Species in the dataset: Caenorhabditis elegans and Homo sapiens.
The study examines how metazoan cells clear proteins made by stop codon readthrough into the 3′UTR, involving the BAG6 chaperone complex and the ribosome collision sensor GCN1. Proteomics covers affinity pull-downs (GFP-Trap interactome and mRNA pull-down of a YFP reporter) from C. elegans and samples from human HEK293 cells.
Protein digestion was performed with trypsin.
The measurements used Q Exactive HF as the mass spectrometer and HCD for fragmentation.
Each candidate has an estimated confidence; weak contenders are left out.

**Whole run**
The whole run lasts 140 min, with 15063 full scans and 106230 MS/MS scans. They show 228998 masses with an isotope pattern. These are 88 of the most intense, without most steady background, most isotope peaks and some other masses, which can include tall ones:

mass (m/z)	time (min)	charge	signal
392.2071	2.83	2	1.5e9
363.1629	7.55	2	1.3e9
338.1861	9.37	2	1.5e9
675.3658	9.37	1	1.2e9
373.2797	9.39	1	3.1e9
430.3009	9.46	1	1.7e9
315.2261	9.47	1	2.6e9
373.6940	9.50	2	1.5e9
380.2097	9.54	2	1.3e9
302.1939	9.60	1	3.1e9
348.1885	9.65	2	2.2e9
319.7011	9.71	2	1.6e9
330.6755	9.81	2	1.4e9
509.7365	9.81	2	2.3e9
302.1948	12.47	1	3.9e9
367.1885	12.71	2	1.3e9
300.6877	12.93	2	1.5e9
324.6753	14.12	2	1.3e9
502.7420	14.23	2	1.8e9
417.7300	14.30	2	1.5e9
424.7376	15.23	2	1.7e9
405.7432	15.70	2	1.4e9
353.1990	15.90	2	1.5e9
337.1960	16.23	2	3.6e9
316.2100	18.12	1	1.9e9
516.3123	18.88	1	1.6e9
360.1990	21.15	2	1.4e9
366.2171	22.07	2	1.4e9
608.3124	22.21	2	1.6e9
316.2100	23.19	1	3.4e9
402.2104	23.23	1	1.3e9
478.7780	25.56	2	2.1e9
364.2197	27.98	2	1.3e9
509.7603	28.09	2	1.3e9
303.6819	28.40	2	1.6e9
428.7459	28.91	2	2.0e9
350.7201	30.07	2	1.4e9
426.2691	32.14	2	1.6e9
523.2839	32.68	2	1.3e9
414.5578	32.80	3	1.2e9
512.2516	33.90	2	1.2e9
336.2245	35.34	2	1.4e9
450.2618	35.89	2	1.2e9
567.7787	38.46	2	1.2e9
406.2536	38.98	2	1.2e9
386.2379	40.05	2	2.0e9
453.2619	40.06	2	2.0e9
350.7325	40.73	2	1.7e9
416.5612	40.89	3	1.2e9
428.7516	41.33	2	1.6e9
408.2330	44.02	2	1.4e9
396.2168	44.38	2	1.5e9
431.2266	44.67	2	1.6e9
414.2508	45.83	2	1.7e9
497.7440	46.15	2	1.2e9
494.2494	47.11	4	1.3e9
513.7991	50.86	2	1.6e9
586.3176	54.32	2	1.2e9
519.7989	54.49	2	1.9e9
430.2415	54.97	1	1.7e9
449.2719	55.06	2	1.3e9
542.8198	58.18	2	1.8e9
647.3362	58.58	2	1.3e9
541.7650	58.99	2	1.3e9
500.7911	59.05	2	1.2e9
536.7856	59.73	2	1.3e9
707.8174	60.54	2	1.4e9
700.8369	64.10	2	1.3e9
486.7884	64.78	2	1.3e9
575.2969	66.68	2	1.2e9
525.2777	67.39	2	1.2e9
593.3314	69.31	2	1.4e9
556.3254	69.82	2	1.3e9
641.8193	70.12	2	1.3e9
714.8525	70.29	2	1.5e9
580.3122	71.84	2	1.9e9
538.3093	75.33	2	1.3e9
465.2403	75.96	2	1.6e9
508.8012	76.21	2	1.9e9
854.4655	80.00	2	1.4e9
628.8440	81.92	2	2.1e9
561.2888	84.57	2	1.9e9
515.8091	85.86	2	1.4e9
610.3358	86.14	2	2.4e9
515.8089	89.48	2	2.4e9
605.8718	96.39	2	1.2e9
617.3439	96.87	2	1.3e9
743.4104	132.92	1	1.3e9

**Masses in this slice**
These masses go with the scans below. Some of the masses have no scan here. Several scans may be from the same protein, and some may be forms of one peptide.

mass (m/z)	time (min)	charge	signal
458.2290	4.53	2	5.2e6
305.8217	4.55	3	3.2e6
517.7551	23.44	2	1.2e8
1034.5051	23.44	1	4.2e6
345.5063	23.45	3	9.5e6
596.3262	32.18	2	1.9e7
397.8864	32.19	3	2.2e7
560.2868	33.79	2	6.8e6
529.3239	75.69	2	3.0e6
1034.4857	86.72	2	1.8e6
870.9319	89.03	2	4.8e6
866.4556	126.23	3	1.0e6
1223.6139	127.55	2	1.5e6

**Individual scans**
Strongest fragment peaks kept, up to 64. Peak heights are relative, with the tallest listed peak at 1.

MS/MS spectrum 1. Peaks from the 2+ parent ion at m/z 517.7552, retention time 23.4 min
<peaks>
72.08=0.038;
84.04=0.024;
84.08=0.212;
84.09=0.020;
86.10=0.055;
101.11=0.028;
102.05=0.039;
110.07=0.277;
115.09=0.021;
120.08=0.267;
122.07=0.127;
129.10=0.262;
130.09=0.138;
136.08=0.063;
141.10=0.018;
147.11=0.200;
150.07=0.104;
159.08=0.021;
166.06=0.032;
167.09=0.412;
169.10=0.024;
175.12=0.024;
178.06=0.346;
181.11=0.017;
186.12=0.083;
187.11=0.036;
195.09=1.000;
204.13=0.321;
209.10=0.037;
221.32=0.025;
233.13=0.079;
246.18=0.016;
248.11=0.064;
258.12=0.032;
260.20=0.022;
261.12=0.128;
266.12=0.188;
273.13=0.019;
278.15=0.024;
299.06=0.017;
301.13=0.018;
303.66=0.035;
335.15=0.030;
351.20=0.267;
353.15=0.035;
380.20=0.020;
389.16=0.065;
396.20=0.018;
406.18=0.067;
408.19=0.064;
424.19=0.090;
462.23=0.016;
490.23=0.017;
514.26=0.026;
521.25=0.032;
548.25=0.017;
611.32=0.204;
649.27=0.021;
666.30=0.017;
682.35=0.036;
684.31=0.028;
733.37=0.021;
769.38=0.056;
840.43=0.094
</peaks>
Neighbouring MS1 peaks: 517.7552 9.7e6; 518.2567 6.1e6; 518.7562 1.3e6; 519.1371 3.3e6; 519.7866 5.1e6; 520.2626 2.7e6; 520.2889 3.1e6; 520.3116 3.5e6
Proposed sequence: GHASAPYFGK, 99%
Annotated peaks:
<peaks>
72.08=0.038 none;
84.04=0.024 none;
84.08=0.212 imm. K-NH3;
84.09=0.020 none;
86.10=0.055 none;
101.11=0.028 imm. K;
102.05=0.039 none;
110.07=0.277 imm. H;
115.09=0.021 none;
120.08=0.267 imm. F;
122.07=0.127 none;
129.10=0.262 y1-H2O;
130.09=0.138 y1-NH3;
136.08=0.063 imm. Y;
141.10=0.018 int AP-CO;
147.11=0.200 y1;
150.07=0.104 none;
159.08=0.021 int AS;
166.06=0.032 none;
167.09=0.412 a2;
169.10=0.024 int AP;
175.12=0.024 none;
178.06=0.346 none;
181.11=0.017 int HA-CO;
186.12=0.083 y2-H2O;
187.11=0.036 y2-NH3;
195.09=1.000 b2;
204.13=0.321 y2;
209.10=0.037 int HA;
221.32=0.025 none;
233.13=0.079 none;
246.18=0.016 none;
248.11=0.064 b3-H2O;
258.12=0.032 none;
260.20=0.022 none;
261.12=0.128 b6++;
266.12=0.188 b3;
273.13=0.019 none;
278.15=0.024 none;
299.06=0.017 none;
301.13=0.018 none;
303.66=0.035 none;
335.15=0.030 b4-H2O;
351.20=0.267 y3;
353.15=0.035 b4;
380.20=0.020 none;
389.16=0.065 none;
396.20=0.018 a5;
406.18=0.067 b5-H2O;
408.19=0.064 int PYF;
424.19=0.090 b5;
462.23=0.016 none;
490.23=0.017 none;
514.26=0.026 y4;
521.25=0.032 b6;
548.25=0.017 none;
611.32=0.204 y5;
649.27=0.021 none;
666.30=0.017 b7-H2O;
682.35=0.036 y6;
684.31=0.028 b7;
733.37=0.021 none;
769.38=0.056 y7;
840.43=0.094 y8
</peaks>

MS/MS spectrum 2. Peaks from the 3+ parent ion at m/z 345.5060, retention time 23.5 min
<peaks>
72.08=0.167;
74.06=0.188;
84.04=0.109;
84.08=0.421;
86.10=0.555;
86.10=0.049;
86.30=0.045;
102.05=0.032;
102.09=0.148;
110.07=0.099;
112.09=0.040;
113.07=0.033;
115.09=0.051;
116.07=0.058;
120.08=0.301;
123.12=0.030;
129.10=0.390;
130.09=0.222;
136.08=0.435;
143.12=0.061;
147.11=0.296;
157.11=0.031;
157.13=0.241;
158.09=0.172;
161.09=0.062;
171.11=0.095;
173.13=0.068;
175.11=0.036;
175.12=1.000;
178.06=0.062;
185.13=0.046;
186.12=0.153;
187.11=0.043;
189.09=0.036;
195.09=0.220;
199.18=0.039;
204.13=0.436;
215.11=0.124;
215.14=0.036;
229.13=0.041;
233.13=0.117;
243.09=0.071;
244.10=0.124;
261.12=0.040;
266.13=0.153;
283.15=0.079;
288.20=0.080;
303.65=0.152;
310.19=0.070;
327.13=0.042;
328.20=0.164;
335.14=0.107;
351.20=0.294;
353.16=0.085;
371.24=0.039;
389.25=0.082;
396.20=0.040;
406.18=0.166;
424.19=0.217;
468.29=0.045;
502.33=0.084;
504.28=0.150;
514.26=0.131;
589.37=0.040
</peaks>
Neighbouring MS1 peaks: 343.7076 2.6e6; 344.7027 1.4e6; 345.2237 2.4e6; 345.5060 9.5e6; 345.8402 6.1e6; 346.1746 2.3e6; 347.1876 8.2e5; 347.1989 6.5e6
Same neutral mass as scan 1, at another charge and at about the same time. Recurring here: scan 1's b3, b4, b5, b6++, y1, y2, y3 and y4.
Proposed sequence: GHASAPYFGK, 99%
Annotated peaks:
<peaks>
72.08=0.167 none;
74.06=0.188 y1++;
84.04=0.109 none;
84.08=0.421 imm. K-NH3;
86.10=0.555 none;
86.10=0.049 none;
86.30=0.045 none;
102.05=0.032 none;
102.09=0.148 none;
110.07=0.099 imm. H;
112.09=0.040 none;
113.07=0.033 none;
115.09=0.051 none;
116.07=0.058 none;
120.08=0.301 imm. F;
123.12=0.030 none;
129.10=0.390 y1-H2O;
130.09=0.222 y1-NH3;
136.08=0.435 imm. Y;
143.12=0.061 none;
147.11=0.296 y1;
157.11=0.031 none;
157.13=0.241 none;
158.09=0.172 none;
161.09=0.062 none;
171.11=0.095 none;
173.13=0.068 none;
175.11=0.036 none;
175.12=1.000 none;
178.06=0.062 none;
185.13=0.046 none;
186.12=0.153 y2-H2O;
187.11=0.043 y2-NH3;
189.09=0.036 none;
195.09=0.220 b2;
199.18=0.039 none;
204.13=0.436 y2;
215.11=0.124 none;
215.14=0.036 none;
229.13=0.041 none;
233.13=0.117 none;
243.09=0.071 none;
244.10=0.124 none;
261.12=0.040 b6++;
266.13=0.153 b3;
283.15=0.079 none;
288.20=0.080 none;
303.65=0.152 none;
310.19=0.070 none;
327.13=0.042 none;
328.20=0.164 none;
335.14=0.107 b4-H2O;
351.20=0.294 y3;
353.16=0.085 b4;
371.24=0.039 none;
389.25=0.082 none;
396.20=0.040 a5;
406.18=0.166 b5-H2O;
424.19=0.217 b5;
468.29=0.045 none;
502.33=0.084 none;
504.28=0.150 none;
514.26=0.131 y4;
589.37=0.040 none
</peaks>

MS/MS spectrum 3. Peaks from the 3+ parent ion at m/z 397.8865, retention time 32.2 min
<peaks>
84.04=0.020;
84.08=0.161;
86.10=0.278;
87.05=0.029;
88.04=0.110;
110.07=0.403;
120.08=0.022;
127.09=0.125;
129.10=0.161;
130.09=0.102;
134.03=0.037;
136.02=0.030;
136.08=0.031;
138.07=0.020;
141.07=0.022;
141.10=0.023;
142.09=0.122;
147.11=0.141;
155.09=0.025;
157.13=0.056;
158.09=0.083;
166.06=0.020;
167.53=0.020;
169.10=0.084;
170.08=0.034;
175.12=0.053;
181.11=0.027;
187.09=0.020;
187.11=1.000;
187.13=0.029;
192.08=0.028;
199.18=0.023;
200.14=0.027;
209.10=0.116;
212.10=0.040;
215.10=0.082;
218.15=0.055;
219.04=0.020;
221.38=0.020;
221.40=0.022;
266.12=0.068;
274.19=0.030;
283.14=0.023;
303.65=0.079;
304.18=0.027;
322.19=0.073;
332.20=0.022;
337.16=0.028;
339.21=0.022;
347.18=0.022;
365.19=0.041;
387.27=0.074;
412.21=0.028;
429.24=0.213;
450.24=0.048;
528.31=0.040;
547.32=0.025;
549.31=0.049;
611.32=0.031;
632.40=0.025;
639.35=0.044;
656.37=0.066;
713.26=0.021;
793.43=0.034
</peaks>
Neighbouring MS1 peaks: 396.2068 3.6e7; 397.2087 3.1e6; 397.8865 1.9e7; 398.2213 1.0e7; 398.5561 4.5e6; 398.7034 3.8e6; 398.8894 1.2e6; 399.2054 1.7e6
Proposed sequence: DVLAHQVPNAK, 99%
Annotated peaks:
<peaks>
84.04=0.020 imm. Q-NH3;
84.08=0.161 imm. K-NH3;
86.10=0.278 imm. L/I;
87.05=0.029 imm. N;
88.04=0.110 a1;
110.07=0.403 imm. H;
120.08=0.022 none;
127.09=0.125 none;
129.10=0.161 y1-H2O;
130.09=0.102 y1-NH3;
134.03=0.037 none;
136.02=0.030 none;
136.08=0.031 none;
138.07=0.020 none;
141.07=0.022 none;
141.10=0.023 none;
142.09=0.122 none;
147.11=0.141 y1;
155.09=0.025 none;
157.13=0.056 none;
158.09=0.083 none;
166.06=0.020 none;
167.53=0.020 none;
169.10=0.084 none;
170.08=0.034 none;
175.12=0.053 none;
181.11=0.027 int AH-CO;
187.09=0.020 none;
187.11=1.000 a2;
187.13=0.029 none;
192.08=0.028 none;
199.18=0.023 none;
200.14=0.027 y2-H2O;
209.10=0.116 int AH;
212.10=0.040 int PN;
215.10=0.082 b2;
218.15=0.055 y2;
219.04=0.020 none;
221.38=0.020 none;
221.40=0.022 none;
266.12=0.068 int HQ;
274.19=0.030 none;
283.14=0.023 int PNA;
303.65=0.079 none;
304.18=0.027 none;
322.19=0.073 int LAH;
332.20=0.022 y3;
337.16=0.028 int AHQ;
339.21=0.022 none;
347.18=0.022 none;
365.19=0.041 int HQV;
387.27=0.074 none;
412.21=0.028 y4-NH3;
429.24=0.213 y4;
450.24=0.048 int LAHQ;
528.31=0.040 y5;
547.32=0.025 none;
549.31=0.049 none;
611.32=0.031 none;
632.40=0.025 none;
639.35=0.044 y6-NH3;
656.37=0.066 y6;
713.26=0.021 none;
793.43=0.034 y7
</peaks>

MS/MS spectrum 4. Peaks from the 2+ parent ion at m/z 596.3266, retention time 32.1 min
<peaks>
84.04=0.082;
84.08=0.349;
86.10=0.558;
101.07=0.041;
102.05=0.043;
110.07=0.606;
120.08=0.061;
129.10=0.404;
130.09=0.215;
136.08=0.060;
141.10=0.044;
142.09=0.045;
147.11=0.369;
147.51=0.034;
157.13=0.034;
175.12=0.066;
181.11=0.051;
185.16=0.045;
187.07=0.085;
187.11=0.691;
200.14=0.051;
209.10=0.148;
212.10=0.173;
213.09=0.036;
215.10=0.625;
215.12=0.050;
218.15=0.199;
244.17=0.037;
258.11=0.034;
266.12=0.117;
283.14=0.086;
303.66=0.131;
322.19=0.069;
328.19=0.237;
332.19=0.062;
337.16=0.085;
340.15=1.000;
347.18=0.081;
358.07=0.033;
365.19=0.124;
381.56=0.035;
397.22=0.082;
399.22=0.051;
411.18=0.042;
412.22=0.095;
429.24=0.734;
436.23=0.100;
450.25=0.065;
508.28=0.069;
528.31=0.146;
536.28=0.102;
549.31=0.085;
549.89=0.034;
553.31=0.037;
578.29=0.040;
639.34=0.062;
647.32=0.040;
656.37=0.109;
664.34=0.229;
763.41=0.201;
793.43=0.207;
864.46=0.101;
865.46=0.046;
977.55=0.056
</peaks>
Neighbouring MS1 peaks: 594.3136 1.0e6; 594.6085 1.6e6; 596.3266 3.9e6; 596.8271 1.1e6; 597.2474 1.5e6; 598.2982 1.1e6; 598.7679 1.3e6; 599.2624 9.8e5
The same neutral mass as scan 3, at another charge and at about the same time. Shared peaks include that scan's b2, y1, y2, y3, y4, y5, y6 and y7.
Proposed sequence: DVLAHQVPNAK, 99%
Annotated peaks:
<peaks>
84.04=0.082 imm. Q-NH3;
84.08=0.349 imm. K-NH3;
86.10=0.558 imm. L/I;
101.07=0.041 imm. Q;
102.05=0.043 none;
110.07=0.606 imm. H;
120.08=0.061 none;
129.10=0.404 y1-H2O;
130.09=0.215 y1-NH3;
136.08=0.060 none;
141.10=0.044 none;
142.09=0.045 none;
147.11=0.369 y1;
147.51=0.034 none;
157.13=0.034 none;
175.12=0.066 none;
181.11=0.051 int AH-CO;
185.16=0.045 none;
187.07=0.085 none;
187.11=0.691 a2;
200.14=0.051 y2-H2O;
209.10=0.148 int AH;
212.10=0.173 int PN;
213.09=0.036 none;
215.10=0.625 b2;
215.12=0.050 none;
218.15=0.199 y2;
244.17=0.037 none;
258.11=0.034 none;
266.12=0.117 int HQ;
283.14=0.086 int PNA;
303.66=0.131 none;
322.19=0.069 int LAH;
328.19=0.237 b3;
332.19=0.062 y3;
337.16=0.085 int AHQ;
340.15=1.000 none;
347.18=0.081 none;
358.07=0.033 none;
365.19=0.124 int HQV;
381.56=0.035 none;
397.22=0.082 y7++;
399.22=0.051 b4;
411.18=0.042 none;
412.22=0.095 y4-NH3;
429.24=0.734 y4;
436.23=0.100 int AHQV;
450.25=0.065 int LAHQ;
508.28=0.069 a5;
528.31=0.146 y5;
536.28=0.102 b5;
549.31=0.085 none;
549.89=0.034 none;
553.31=0.037 none;
578.29=0.040 none;
639.34=0.062 y6-NH3;
647.32=0.040 none;
656.37=0.109 y6;
664.34=0.229 b6;
763.41=0.201 b7;
793.43=0.207 y7;
864.46=0.101 y8;
865.46=0.046 none;
977.55=0.056 y9
</peaks>

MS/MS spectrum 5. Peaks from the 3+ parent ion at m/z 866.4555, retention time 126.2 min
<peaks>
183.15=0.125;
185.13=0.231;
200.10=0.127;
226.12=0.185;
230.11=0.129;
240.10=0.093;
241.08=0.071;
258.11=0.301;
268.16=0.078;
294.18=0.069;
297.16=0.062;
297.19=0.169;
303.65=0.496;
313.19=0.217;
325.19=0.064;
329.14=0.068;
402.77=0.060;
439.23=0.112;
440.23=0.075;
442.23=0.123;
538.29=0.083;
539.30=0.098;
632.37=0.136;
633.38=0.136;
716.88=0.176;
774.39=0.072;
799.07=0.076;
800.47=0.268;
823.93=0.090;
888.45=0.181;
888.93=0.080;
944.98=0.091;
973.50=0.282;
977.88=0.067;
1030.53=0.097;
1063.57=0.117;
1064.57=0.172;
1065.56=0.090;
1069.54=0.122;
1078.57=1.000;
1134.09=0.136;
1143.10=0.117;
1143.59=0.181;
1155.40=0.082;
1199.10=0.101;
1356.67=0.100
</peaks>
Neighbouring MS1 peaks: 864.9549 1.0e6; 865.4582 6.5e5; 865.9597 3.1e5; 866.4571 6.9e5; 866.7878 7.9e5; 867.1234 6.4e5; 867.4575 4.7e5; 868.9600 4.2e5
Proposed sequence: LAQEPLGLEVDQFLEDVRLQER, 90%
Annotated peaks:
<peaks>
183.15=0.125 none;
185.13=0.231 b2;
200.10=0.127 int AQ;
226.12=0.185 none;
230.11=0.129 int QE-CO;
240.10=0.093 int QE-H2O;
241.08=0.071 none;
258.11=0.301 int QE;
268.16=0.078 int PLG;
294.18=0.069 none;
297.16=0.062 none;
297.19=0.169 none;
303.65=0.496 none;
313.19=0.217 b3;
325.19=0.064 none;
329.14=0.068 int AQE;
402.77=0.060 none;
439.23=0.112 none;
440.23=0.075 none;
442.23=0.123 b4;
538.29=0.083 none;
539.30=0.098 none;
632.37=0.136 none;
633.38=0.136 none;
716.88=0.176 y11++;
774.39=0.072 y12++;
799.07=0.076 none;
800.47=0.268 y6;
823.93=0.090 y13++;
888.45=0.181 y14++;
888.93=0.080 none;
944.98=0.091 y15++;
973.50=0.282 y16++;
977.88=0.067 none;
1030.53=0.097 none;
1063.57=0.117 none;
1064.57=0.172 none;
1065.56=0.090 none;
1069.54=0.122 none;
1078.57=1.000 y18++;
1134.09=0.136 y19-H2O++;
1143.10=0.117 y19++;
1143.59=0.181 none;
1155.40=0.082 none;
1199.10=0.101 none;
1356.67=0.100 none
</peaks>

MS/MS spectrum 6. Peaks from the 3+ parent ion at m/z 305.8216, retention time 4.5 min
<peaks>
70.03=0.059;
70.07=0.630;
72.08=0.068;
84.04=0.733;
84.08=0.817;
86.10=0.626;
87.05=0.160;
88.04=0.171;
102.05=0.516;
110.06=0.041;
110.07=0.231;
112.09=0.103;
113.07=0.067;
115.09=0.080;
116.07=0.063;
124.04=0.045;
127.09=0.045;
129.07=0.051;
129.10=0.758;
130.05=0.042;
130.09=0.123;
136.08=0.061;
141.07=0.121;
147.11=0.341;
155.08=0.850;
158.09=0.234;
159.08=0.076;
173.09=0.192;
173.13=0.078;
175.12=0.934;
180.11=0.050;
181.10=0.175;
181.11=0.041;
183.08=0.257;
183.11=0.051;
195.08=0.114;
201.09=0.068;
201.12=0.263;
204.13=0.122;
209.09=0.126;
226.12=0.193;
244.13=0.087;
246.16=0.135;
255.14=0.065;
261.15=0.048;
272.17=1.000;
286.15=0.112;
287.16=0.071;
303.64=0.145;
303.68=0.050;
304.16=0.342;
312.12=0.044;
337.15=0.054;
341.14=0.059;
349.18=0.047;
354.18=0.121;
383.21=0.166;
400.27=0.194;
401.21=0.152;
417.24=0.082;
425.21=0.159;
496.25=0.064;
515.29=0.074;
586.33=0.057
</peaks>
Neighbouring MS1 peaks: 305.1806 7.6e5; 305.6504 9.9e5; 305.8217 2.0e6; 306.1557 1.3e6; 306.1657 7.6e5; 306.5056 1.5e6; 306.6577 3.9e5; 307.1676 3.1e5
Proposed sequence: EAEADKPR, 99%
Annotated peaks:
<peaks>
70.03=0.059 none;
70.07=0.630 imm. P;
72.08=0.068 none;
84.04=0.733 imm. E-H2O;
84.08=0.817 imm. K-NH3;
86.10=0.626 none;
87.05=0.160 none;
88.04=0.171 imm. D;
102.05=0.516 a1;
110.06=0.041 none;
110.07=0.231 none;
112.09=0.103 imm. R-NH3;
113.07=0.067 none;
115.09=0.080 none;
116.07=0.063 none;
124.04=0.045 none;
127.09=0.045 none;
129.07=0.051 none;
129.10=0.758 none;
130.05=0.042 none;
130.09=0.123 none;
136.08=0.061 none;
141.07=0.121 none;
147.11=0.341 none;
155.08=0.850 none;
158.09=0.234 y1-NH3;
159.08=0.076 none;
173.09=0.192 a2;
173.13=0.078 none;
175.12=0.934 y1;
180.11=0.050 none;
181.10=0.175 none;
181.11=0.041 none;
183.08=0.257 b2-H2O;
183.11=0.051 none;
195.08=0.114 none;
201.09=0.068 b2;
201.12=0.263 none;
204.13=0.122 none;
209.09=0.126 none;
226.12=0.193 none;
244.13=0.087 none;
246.16=0.135 none;
255.14=0.065 y2-NH3;
261.15=0.048 none;
272.17=1.000 y2;
286.15=0.112 none;
287.16=0.071 none;
303.64=0.145 none;
303.68=0.050 none;
304.16=0.342 none;
312.12=0.044 b3-H2O;
337.15=0.054 none;
341.14=0.059 none;
349.18=0.047 y6-H2O++;
354.18=0.121 none;
383.21=0.166 none;
400.27=0.194 y3;
401.21=0.152 none;
417.24=0.082 none;
425.21=0.159 none;
496.25=0.064 none;
515.29=0.074 y4;
586.33=0.057 y5
</peaks>

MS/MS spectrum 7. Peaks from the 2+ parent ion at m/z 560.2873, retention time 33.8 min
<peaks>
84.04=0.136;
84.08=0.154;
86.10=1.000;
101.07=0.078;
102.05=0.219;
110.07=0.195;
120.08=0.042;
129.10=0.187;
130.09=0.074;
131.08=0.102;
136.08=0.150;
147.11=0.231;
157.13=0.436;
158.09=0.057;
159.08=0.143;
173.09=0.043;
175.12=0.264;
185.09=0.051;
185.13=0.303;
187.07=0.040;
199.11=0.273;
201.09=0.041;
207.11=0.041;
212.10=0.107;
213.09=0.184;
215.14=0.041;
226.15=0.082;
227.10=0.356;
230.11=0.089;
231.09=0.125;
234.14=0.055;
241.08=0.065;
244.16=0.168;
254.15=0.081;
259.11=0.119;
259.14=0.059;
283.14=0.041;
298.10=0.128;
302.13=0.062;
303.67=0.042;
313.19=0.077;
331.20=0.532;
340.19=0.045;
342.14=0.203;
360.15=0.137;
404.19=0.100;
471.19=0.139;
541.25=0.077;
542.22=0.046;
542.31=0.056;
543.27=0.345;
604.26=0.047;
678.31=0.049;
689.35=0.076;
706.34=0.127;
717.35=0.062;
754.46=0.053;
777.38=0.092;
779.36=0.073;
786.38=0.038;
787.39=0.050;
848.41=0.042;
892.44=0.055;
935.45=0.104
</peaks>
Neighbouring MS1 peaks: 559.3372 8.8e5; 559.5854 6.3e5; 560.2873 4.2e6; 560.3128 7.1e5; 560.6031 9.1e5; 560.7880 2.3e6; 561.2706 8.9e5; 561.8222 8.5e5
Proposed sequence: LASAAYPDPSK, 99%
Annotated peaks:
<peaks>
84.04=0.136 none;
84.08=0.154 imm. K-NH3;
86.10=1.000 imm. L/I;
101.07=0.078 none;
102.05=0.219 none;
110.07=0.195 none;
120.08=0.042 none;
129.10=0.187 y1-H2O;
130.09=0.074 y1-NH3;
131.08=0.102 int AS-CO;
136.08=0.150 imm. Y;
147.11=0.231 y1;
157.13=0.436 a2;
158.09=0.057 none;
159.08=0.143 int AS;
173.09=0.043 none;
175.12=0.264 none;
185.09=0.051 int PS;
185.13=0.303 b2;
187.07=0.040 none;
199.11=0.273 none;
201.09=0.041 none;
207.11=0.041 none;
212.10=0.107 int ASA-H2O;
213.09=0.184 int PD;
215.14=0.041 none;
226.15=0.082 none;
227.10=0.356 none;
230.11=0.089 int ASA;
231.09=0.125 none;
234.14=0.055 y2;
241.08=0.065 none;
244.16=0.168 a3;
254.15=0.081 b3-H2O;
259.11=0.119 none;
259.14=0.059 none;
283.14=0.041 none;
298.10=0.128 none;
302.13=0.062 none;
303.67=0.042 none;
313.19=0.077 y3-H2O;
331.20=0.532 y3;
340.19=0.045 none;
342.14=0.203 none;
360.15=0.137 none;
404.19=0.100 none;
471.19=0.139 none;
541.25=0.077 none;
542.22=0.046 none;
542.31=0.056 none;
543.27=0.345 y5;
604.26=0.047 none;
678.31=0.049 none;
689.35=0.076 none;
706.34=0.127 y6;
717.35=0.062 none;
754.46=0.053 none;
777.38=0.092 y7;
779.36=0.073 none;
786.38=0.038 none;
787.39=0.050 none;
848.41=0.042 y8;
892.44=0.055 none;
935.45=0.104 y9
</peaks>

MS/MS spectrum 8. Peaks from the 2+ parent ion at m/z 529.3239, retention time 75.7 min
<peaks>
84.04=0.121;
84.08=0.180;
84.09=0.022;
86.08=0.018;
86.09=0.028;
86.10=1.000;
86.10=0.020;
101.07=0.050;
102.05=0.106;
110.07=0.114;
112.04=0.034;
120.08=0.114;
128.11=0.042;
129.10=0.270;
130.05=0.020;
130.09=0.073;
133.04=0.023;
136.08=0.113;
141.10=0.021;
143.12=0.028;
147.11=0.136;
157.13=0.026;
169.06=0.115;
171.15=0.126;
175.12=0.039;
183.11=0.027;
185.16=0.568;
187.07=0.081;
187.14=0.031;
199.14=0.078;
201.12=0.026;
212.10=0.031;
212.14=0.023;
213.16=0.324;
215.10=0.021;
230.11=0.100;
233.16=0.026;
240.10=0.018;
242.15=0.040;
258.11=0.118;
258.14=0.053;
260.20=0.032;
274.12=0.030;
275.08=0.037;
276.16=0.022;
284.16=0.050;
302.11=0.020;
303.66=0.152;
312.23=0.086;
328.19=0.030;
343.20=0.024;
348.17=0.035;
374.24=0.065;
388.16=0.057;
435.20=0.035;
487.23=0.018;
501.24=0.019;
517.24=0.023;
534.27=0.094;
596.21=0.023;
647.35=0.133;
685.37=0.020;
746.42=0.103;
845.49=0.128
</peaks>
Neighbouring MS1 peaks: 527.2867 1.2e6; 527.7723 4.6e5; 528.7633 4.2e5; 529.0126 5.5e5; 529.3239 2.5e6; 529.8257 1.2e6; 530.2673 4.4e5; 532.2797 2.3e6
Proposed sequence: LVVVLC[Carbamidomethyl]NLK, 99%
Annotated peaks:
<peaks>
84.04=0.121 none;
84.08=0.180 imm. K-NH3;
84.09=0.022 none;
86.08=0.018 none;
86.09=0.028 none;
86.10=1.000 imm. L/I;
86.10=0.020 none;
101.07=0.050 none;
102.05=0.106 none;
110.07=0.114 none;
112.04=0.034 none;
120.08=0.114 none;
128.11=0.042 none;
129.10=0.270 y1-H2O;
130.05=0.020 none;
130.09=0.073 y1-NH3;
133.04=0.023 imm. C(cam);
136.08=0.113 none;
141.10=0.021 none;
143.12=0.028 none;
147.11=0.136 y1;
157.13=0.026 none;
169.06=0.115 none;
171.15=0.126 int VV-CO;
175.12=0.039 none;
183.11=0.027 none;
185.16=0.568 a2;
187.07=0.081 none;
187.14=0.031 none;
199.14=0.078 int VV;
201.12=0.026 none;
212.10=0.031 none;
212.14=0.023 none;
213.16=0.324 b2;
215.10=0.021 none;
230.11=0.100 none;
233.16=0.026 none;
240.10=0.018 none;
242.15=0.040 none;
258.11=0.118 none;
258.14=0.053 none;
260.20=0.032 y2;
274.12=0.030 int LC[Carbamidomethyl];
275.08=0.037 int C[Carbamidomethyl]N;
276.16=0.022 none;
284.16=0.050 none;
302.11=0.020 none;
303.66=0.152 none;
312.23=0.086 b3;
328.19=0.030 none;
343.20=0.024 none;
348.17=0.035 none;
374.24=0.065 y3;
388.16=0.057 int LC[Carbamidomethyl]N;
435.20=0.035 none;
487.23=0.018 int VLC[Carbamidomethyl]N;
501.24=0.019 none;
517.24=0.023 y4-NH3;
534.27=0.094 y4;
596.21=0.023 none;
647.35=0.133 y5;
685.37=0.020 none;
746.42=0.103 y6;
845.49=0.128 y7
</peaks>

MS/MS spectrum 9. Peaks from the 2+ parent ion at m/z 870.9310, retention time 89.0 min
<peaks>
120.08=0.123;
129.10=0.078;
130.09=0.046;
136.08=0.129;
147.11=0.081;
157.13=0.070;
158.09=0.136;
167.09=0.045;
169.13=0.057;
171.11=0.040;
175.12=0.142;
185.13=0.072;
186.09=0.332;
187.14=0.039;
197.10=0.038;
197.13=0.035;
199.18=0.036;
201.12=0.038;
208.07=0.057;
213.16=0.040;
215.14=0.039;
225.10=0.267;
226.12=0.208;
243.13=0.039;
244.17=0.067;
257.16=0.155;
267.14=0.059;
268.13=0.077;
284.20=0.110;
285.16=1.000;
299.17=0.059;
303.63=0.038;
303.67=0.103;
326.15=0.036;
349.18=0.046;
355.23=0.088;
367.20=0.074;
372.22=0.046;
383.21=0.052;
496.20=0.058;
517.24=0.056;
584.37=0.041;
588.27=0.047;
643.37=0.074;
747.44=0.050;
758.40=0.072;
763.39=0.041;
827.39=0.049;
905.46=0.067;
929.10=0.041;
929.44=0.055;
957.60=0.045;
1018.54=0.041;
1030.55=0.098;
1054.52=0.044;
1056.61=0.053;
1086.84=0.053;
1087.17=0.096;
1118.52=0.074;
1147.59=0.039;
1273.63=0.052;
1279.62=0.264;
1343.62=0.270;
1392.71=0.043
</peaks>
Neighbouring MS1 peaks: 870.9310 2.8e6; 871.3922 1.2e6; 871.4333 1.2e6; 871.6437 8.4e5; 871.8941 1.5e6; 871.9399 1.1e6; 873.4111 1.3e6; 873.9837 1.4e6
Proposed sequence: NAVIPQYQALFSM[Oxidation]DK, 99%
Annotated peaks:
<peaks>
120.08=0.123 imm. F;
129.10=0.078 y1-H2O;
130.09=0.046 y1-NH3;
136.08=0.129 imm. Y;
147.11=0.081 y1;
157.13=0.070 none;
158.09=0.136 a2;
167.09=0.045 none;
169.13=0.057 none;
171.11=0.040 int AV;
175.12=0.142 none;
185.13=0.072 none;
186.09=0.332 b2;
187.14=0.039 none;
197.10=0.038 none;
197.13=0.035 none;
199.18=0.036 none;
201.12=0.038 none;
208.07=0.057 none;
213.16=0.040 int VI;
215.14=0.039 none;
225.10=0.267 none;
226.12=0.208 int PQ;
243.13=0.039 none;
244.17=0.067 none;
257.16=0.155 a3;
267.14=0.059 b3-H2O;
268.13=0.077 b3-NH3;
284.20=0.110 none;
285.16=1.000 b3;
299.17=0.059 none;
303.63=0.038 none;
303.67=0.103 none;
326.15=0.036 none;
349.18=0.046 none;
355.23=0.088 none;
367.20=0.074 none;
372.22=0.046 none;
383.21=0.052 none;
496.20=0.058 none;
517.24=0.056 int PQYQ;
584.37=0.041 none;
588.27=0.047 int PQYQA;
643.37=0.074 none;
747.44=0.050 none;
758.40=0.072 none;
763.39=0.041 y7-CH4SO;
827.39=0.049 y7;
905.46=0.067 none;
929.10=0.041 none;
929.44=0.055 none;
957.60=0.045 none;
1018.54=0.041 none;
1030.55=0.098 none;
1054.52=0.044 y9-CH4SO;
1056.61=0.053 none;
1086.84=0.053 none;
1087.17=0.096 none;
1118.52=0.074 y9;
1147.59=0.039 none;
1273.63=0.052 none;
1279.62=0.264 y11-CH4SO;
1343.62=0.270 y11;
1392.71=0.043 y12-CH4SO
</peaks>
Apparently also in the isolation window: AIVAIENPADVSVISSR/2 at m/z 870.98, with 175.12 y1 | 185.13 b2 | 284.20 b3 | 349.18 y3 | 355.23 b4 | 747.44 y7 | 1030.55 y10 | 1273.63 y12

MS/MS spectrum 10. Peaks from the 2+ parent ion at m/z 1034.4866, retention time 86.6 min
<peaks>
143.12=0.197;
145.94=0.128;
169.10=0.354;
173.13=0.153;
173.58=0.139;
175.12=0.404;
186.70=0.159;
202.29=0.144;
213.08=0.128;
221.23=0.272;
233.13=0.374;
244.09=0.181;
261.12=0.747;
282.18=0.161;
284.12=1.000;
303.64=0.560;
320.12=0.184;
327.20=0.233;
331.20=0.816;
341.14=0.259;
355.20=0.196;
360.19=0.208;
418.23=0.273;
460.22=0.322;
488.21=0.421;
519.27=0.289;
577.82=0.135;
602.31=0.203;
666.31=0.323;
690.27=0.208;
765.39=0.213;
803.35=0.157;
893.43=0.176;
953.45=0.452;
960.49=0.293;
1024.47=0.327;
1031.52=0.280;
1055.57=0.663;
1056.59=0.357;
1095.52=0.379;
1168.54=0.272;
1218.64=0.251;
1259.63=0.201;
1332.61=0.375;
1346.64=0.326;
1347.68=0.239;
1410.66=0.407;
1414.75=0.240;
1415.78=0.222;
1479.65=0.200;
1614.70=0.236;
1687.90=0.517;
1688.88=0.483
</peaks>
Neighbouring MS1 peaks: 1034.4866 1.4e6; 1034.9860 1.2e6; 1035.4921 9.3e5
Proposed sequence: VAPADGFSDLAMQVM[Oxidation]TSPSK, 90%
Annotated peaks:
<peaks>
143.12=0.197 a2;
145.94=0.128 none;
169.10=0.354 none;
173.13=0.153 none;
173.58=0.139 none;
175.12=0.404 none;
186.70=0.159 none;
202.29=0.144 none;
213.08=0.128 none;
221.23=0.272 none;
233.13=0.374 none;
244.09=0.181 int ADG;
261.12=0.747 none;
282.18=0.161 none;
284.12=1.000 int PAD;
303.64=0.560 none;
320.12=0.184 int DGF;
327.20=0.233 none;
331.20=0.816 y3;
341.14=0.259 int PADG;
355.20=0.196 none;
360.19=0.208 none;
418.23=0.273 y4;
460.22=0.322 none;
488.21=0.421 int PADGF;
519.27=0.289 y5;
577.82=0.135 none;
602.31=0.203 y6-CH4SO;
666.31=0.323 y6;
690.27=0.208 none;
765.39=0.213 y7;
803.35=0.157 none;
893.43=0.176 y8;
953.45=0.452 none;
960.49=0.293 none;
1024.47=0.327 y9;
1031.52=0.280 y10-CH4SO;
1055.57=0.663 none;
1056.59=0.357 none;
1095.52=0.379 y10;
1168.54=0.272 none;
1218.64=0.251 none;
1259.63=0.201 y12-CH4SO;
1332.61=0.375 none;
1346.64=0.326 none;
1347.68=0.239 none;
1410.66=0.407 y13;
1414.75=0.240 none;
1415.78=0.222 none;
1479.65=0.200 none;
1614.70=0.236 none;
1687.90=0.517 none;
1688.88=0.483 none
</peaks>

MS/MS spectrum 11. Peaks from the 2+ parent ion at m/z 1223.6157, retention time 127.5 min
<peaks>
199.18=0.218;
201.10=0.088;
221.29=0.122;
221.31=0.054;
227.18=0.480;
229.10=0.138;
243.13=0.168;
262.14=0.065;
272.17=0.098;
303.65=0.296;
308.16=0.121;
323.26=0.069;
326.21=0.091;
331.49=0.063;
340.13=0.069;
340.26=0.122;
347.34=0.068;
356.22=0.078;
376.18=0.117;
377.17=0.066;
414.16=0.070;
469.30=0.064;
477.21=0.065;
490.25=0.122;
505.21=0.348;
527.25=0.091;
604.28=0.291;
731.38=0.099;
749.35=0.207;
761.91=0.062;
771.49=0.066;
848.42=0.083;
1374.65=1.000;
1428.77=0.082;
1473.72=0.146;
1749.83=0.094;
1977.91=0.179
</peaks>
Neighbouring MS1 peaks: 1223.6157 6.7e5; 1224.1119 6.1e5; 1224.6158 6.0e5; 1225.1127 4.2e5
Proposed sequence: LLLEPMFEVPNSDIVC[Carbamidomethyl]VEVDK, 99%
Annotated peaks:
<peaks>
199.18=0.218 a2;
201.10=0.088 int PM-CO;
221.29=0.122 none;
221.31=0.054 none;
227.18=0.480 b2;
229.10=0.138 int PM;
243.13=0.168 int LE;
262.14=0.065 y2;
272.17=0.098 none;
303.65=0.296 none;
308.16=0.121 none;
323.26=0.069 none;
326.21=0.091 none;
331.49=0.063 none;
340.13=0.069 none;
340.26=0.122 b3;
347.34=0.068 none;
356.22=0.078 none;
376.18=0.117 none;
377.17=0.066 none;
414.16=0.070 none;
469.30=0.064 b4;
477.21=0.065 none;
490.25=0.122 y4;
505.21=0.348 int EPMF;
527.25=0.091 none;
604.28=0.291 int PMFEV;
731.38=0.099 none;
749.35=0.207 y6;
761.91=0.062 none;
771.49=0.066 none;
848.42=0.083 y7;
1374.65=1.000 y12;
1428.77=0.082 none;
1473.72=0.146 y13;
1749.83=0.094 y15;
1977.91=0.179 y17
</peaks>

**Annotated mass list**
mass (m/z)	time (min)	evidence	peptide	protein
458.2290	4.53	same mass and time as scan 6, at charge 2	EAEADKPR	NOP53
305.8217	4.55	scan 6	EAEADKPR	NOP53
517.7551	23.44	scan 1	GHASAPYFGK	NDUFAF2
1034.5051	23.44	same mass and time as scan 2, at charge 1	GHASAPYFGK	NDUFAF2
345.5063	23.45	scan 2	GHASAPYFGK	NDUFAF2
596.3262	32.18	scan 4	DVLAHQVPNAK	NOP53
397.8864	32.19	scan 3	DVLAHQVPNAK	NOP53
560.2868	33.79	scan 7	LASAAYPDPSK	YARS1
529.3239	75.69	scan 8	LVVVLC[Carbamidomethyl]NLK	YARS1 (or a close relative)
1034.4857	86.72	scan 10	VAPADGFSDLAMQVM[Oxidation]TSPSK	GLG1
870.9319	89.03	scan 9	NAVIPQYQALFSM[Oxidation]DK	CLPX
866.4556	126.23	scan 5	LAQEPLGLEVDQFLEDVRLQER	NOP53
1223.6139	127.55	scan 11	LLLEPMFEVPNSDIVC[Carbamidomethyl]VEVDK	CLPX

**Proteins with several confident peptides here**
- Scans 3, 4, 5 and 6: 3 peptides of Ribosome biogenesis protein NOP53 (NOP53, Q9NZM5, Homo sapiens). These scans cover residues 51-72, 133-143 and 397-404 of its 478 residues.
- Scans 7 and 8: 2 peptides of Tyrosine--tRNA ligase, cytoplasmic (YARS1, P54577, Homo sapiens). These scans cover residues 336-346 and 419-427 of its 528 residues. 1 of the peptides could also come from a close relative.
- Scans 9 and 11: 2 peptides of ATP-dependent clpX-like chaperone, mitochondrial (CLPX, O76031, Homo sapiens). These scans cover residues 523-537 and 571-591 of its 633 residues.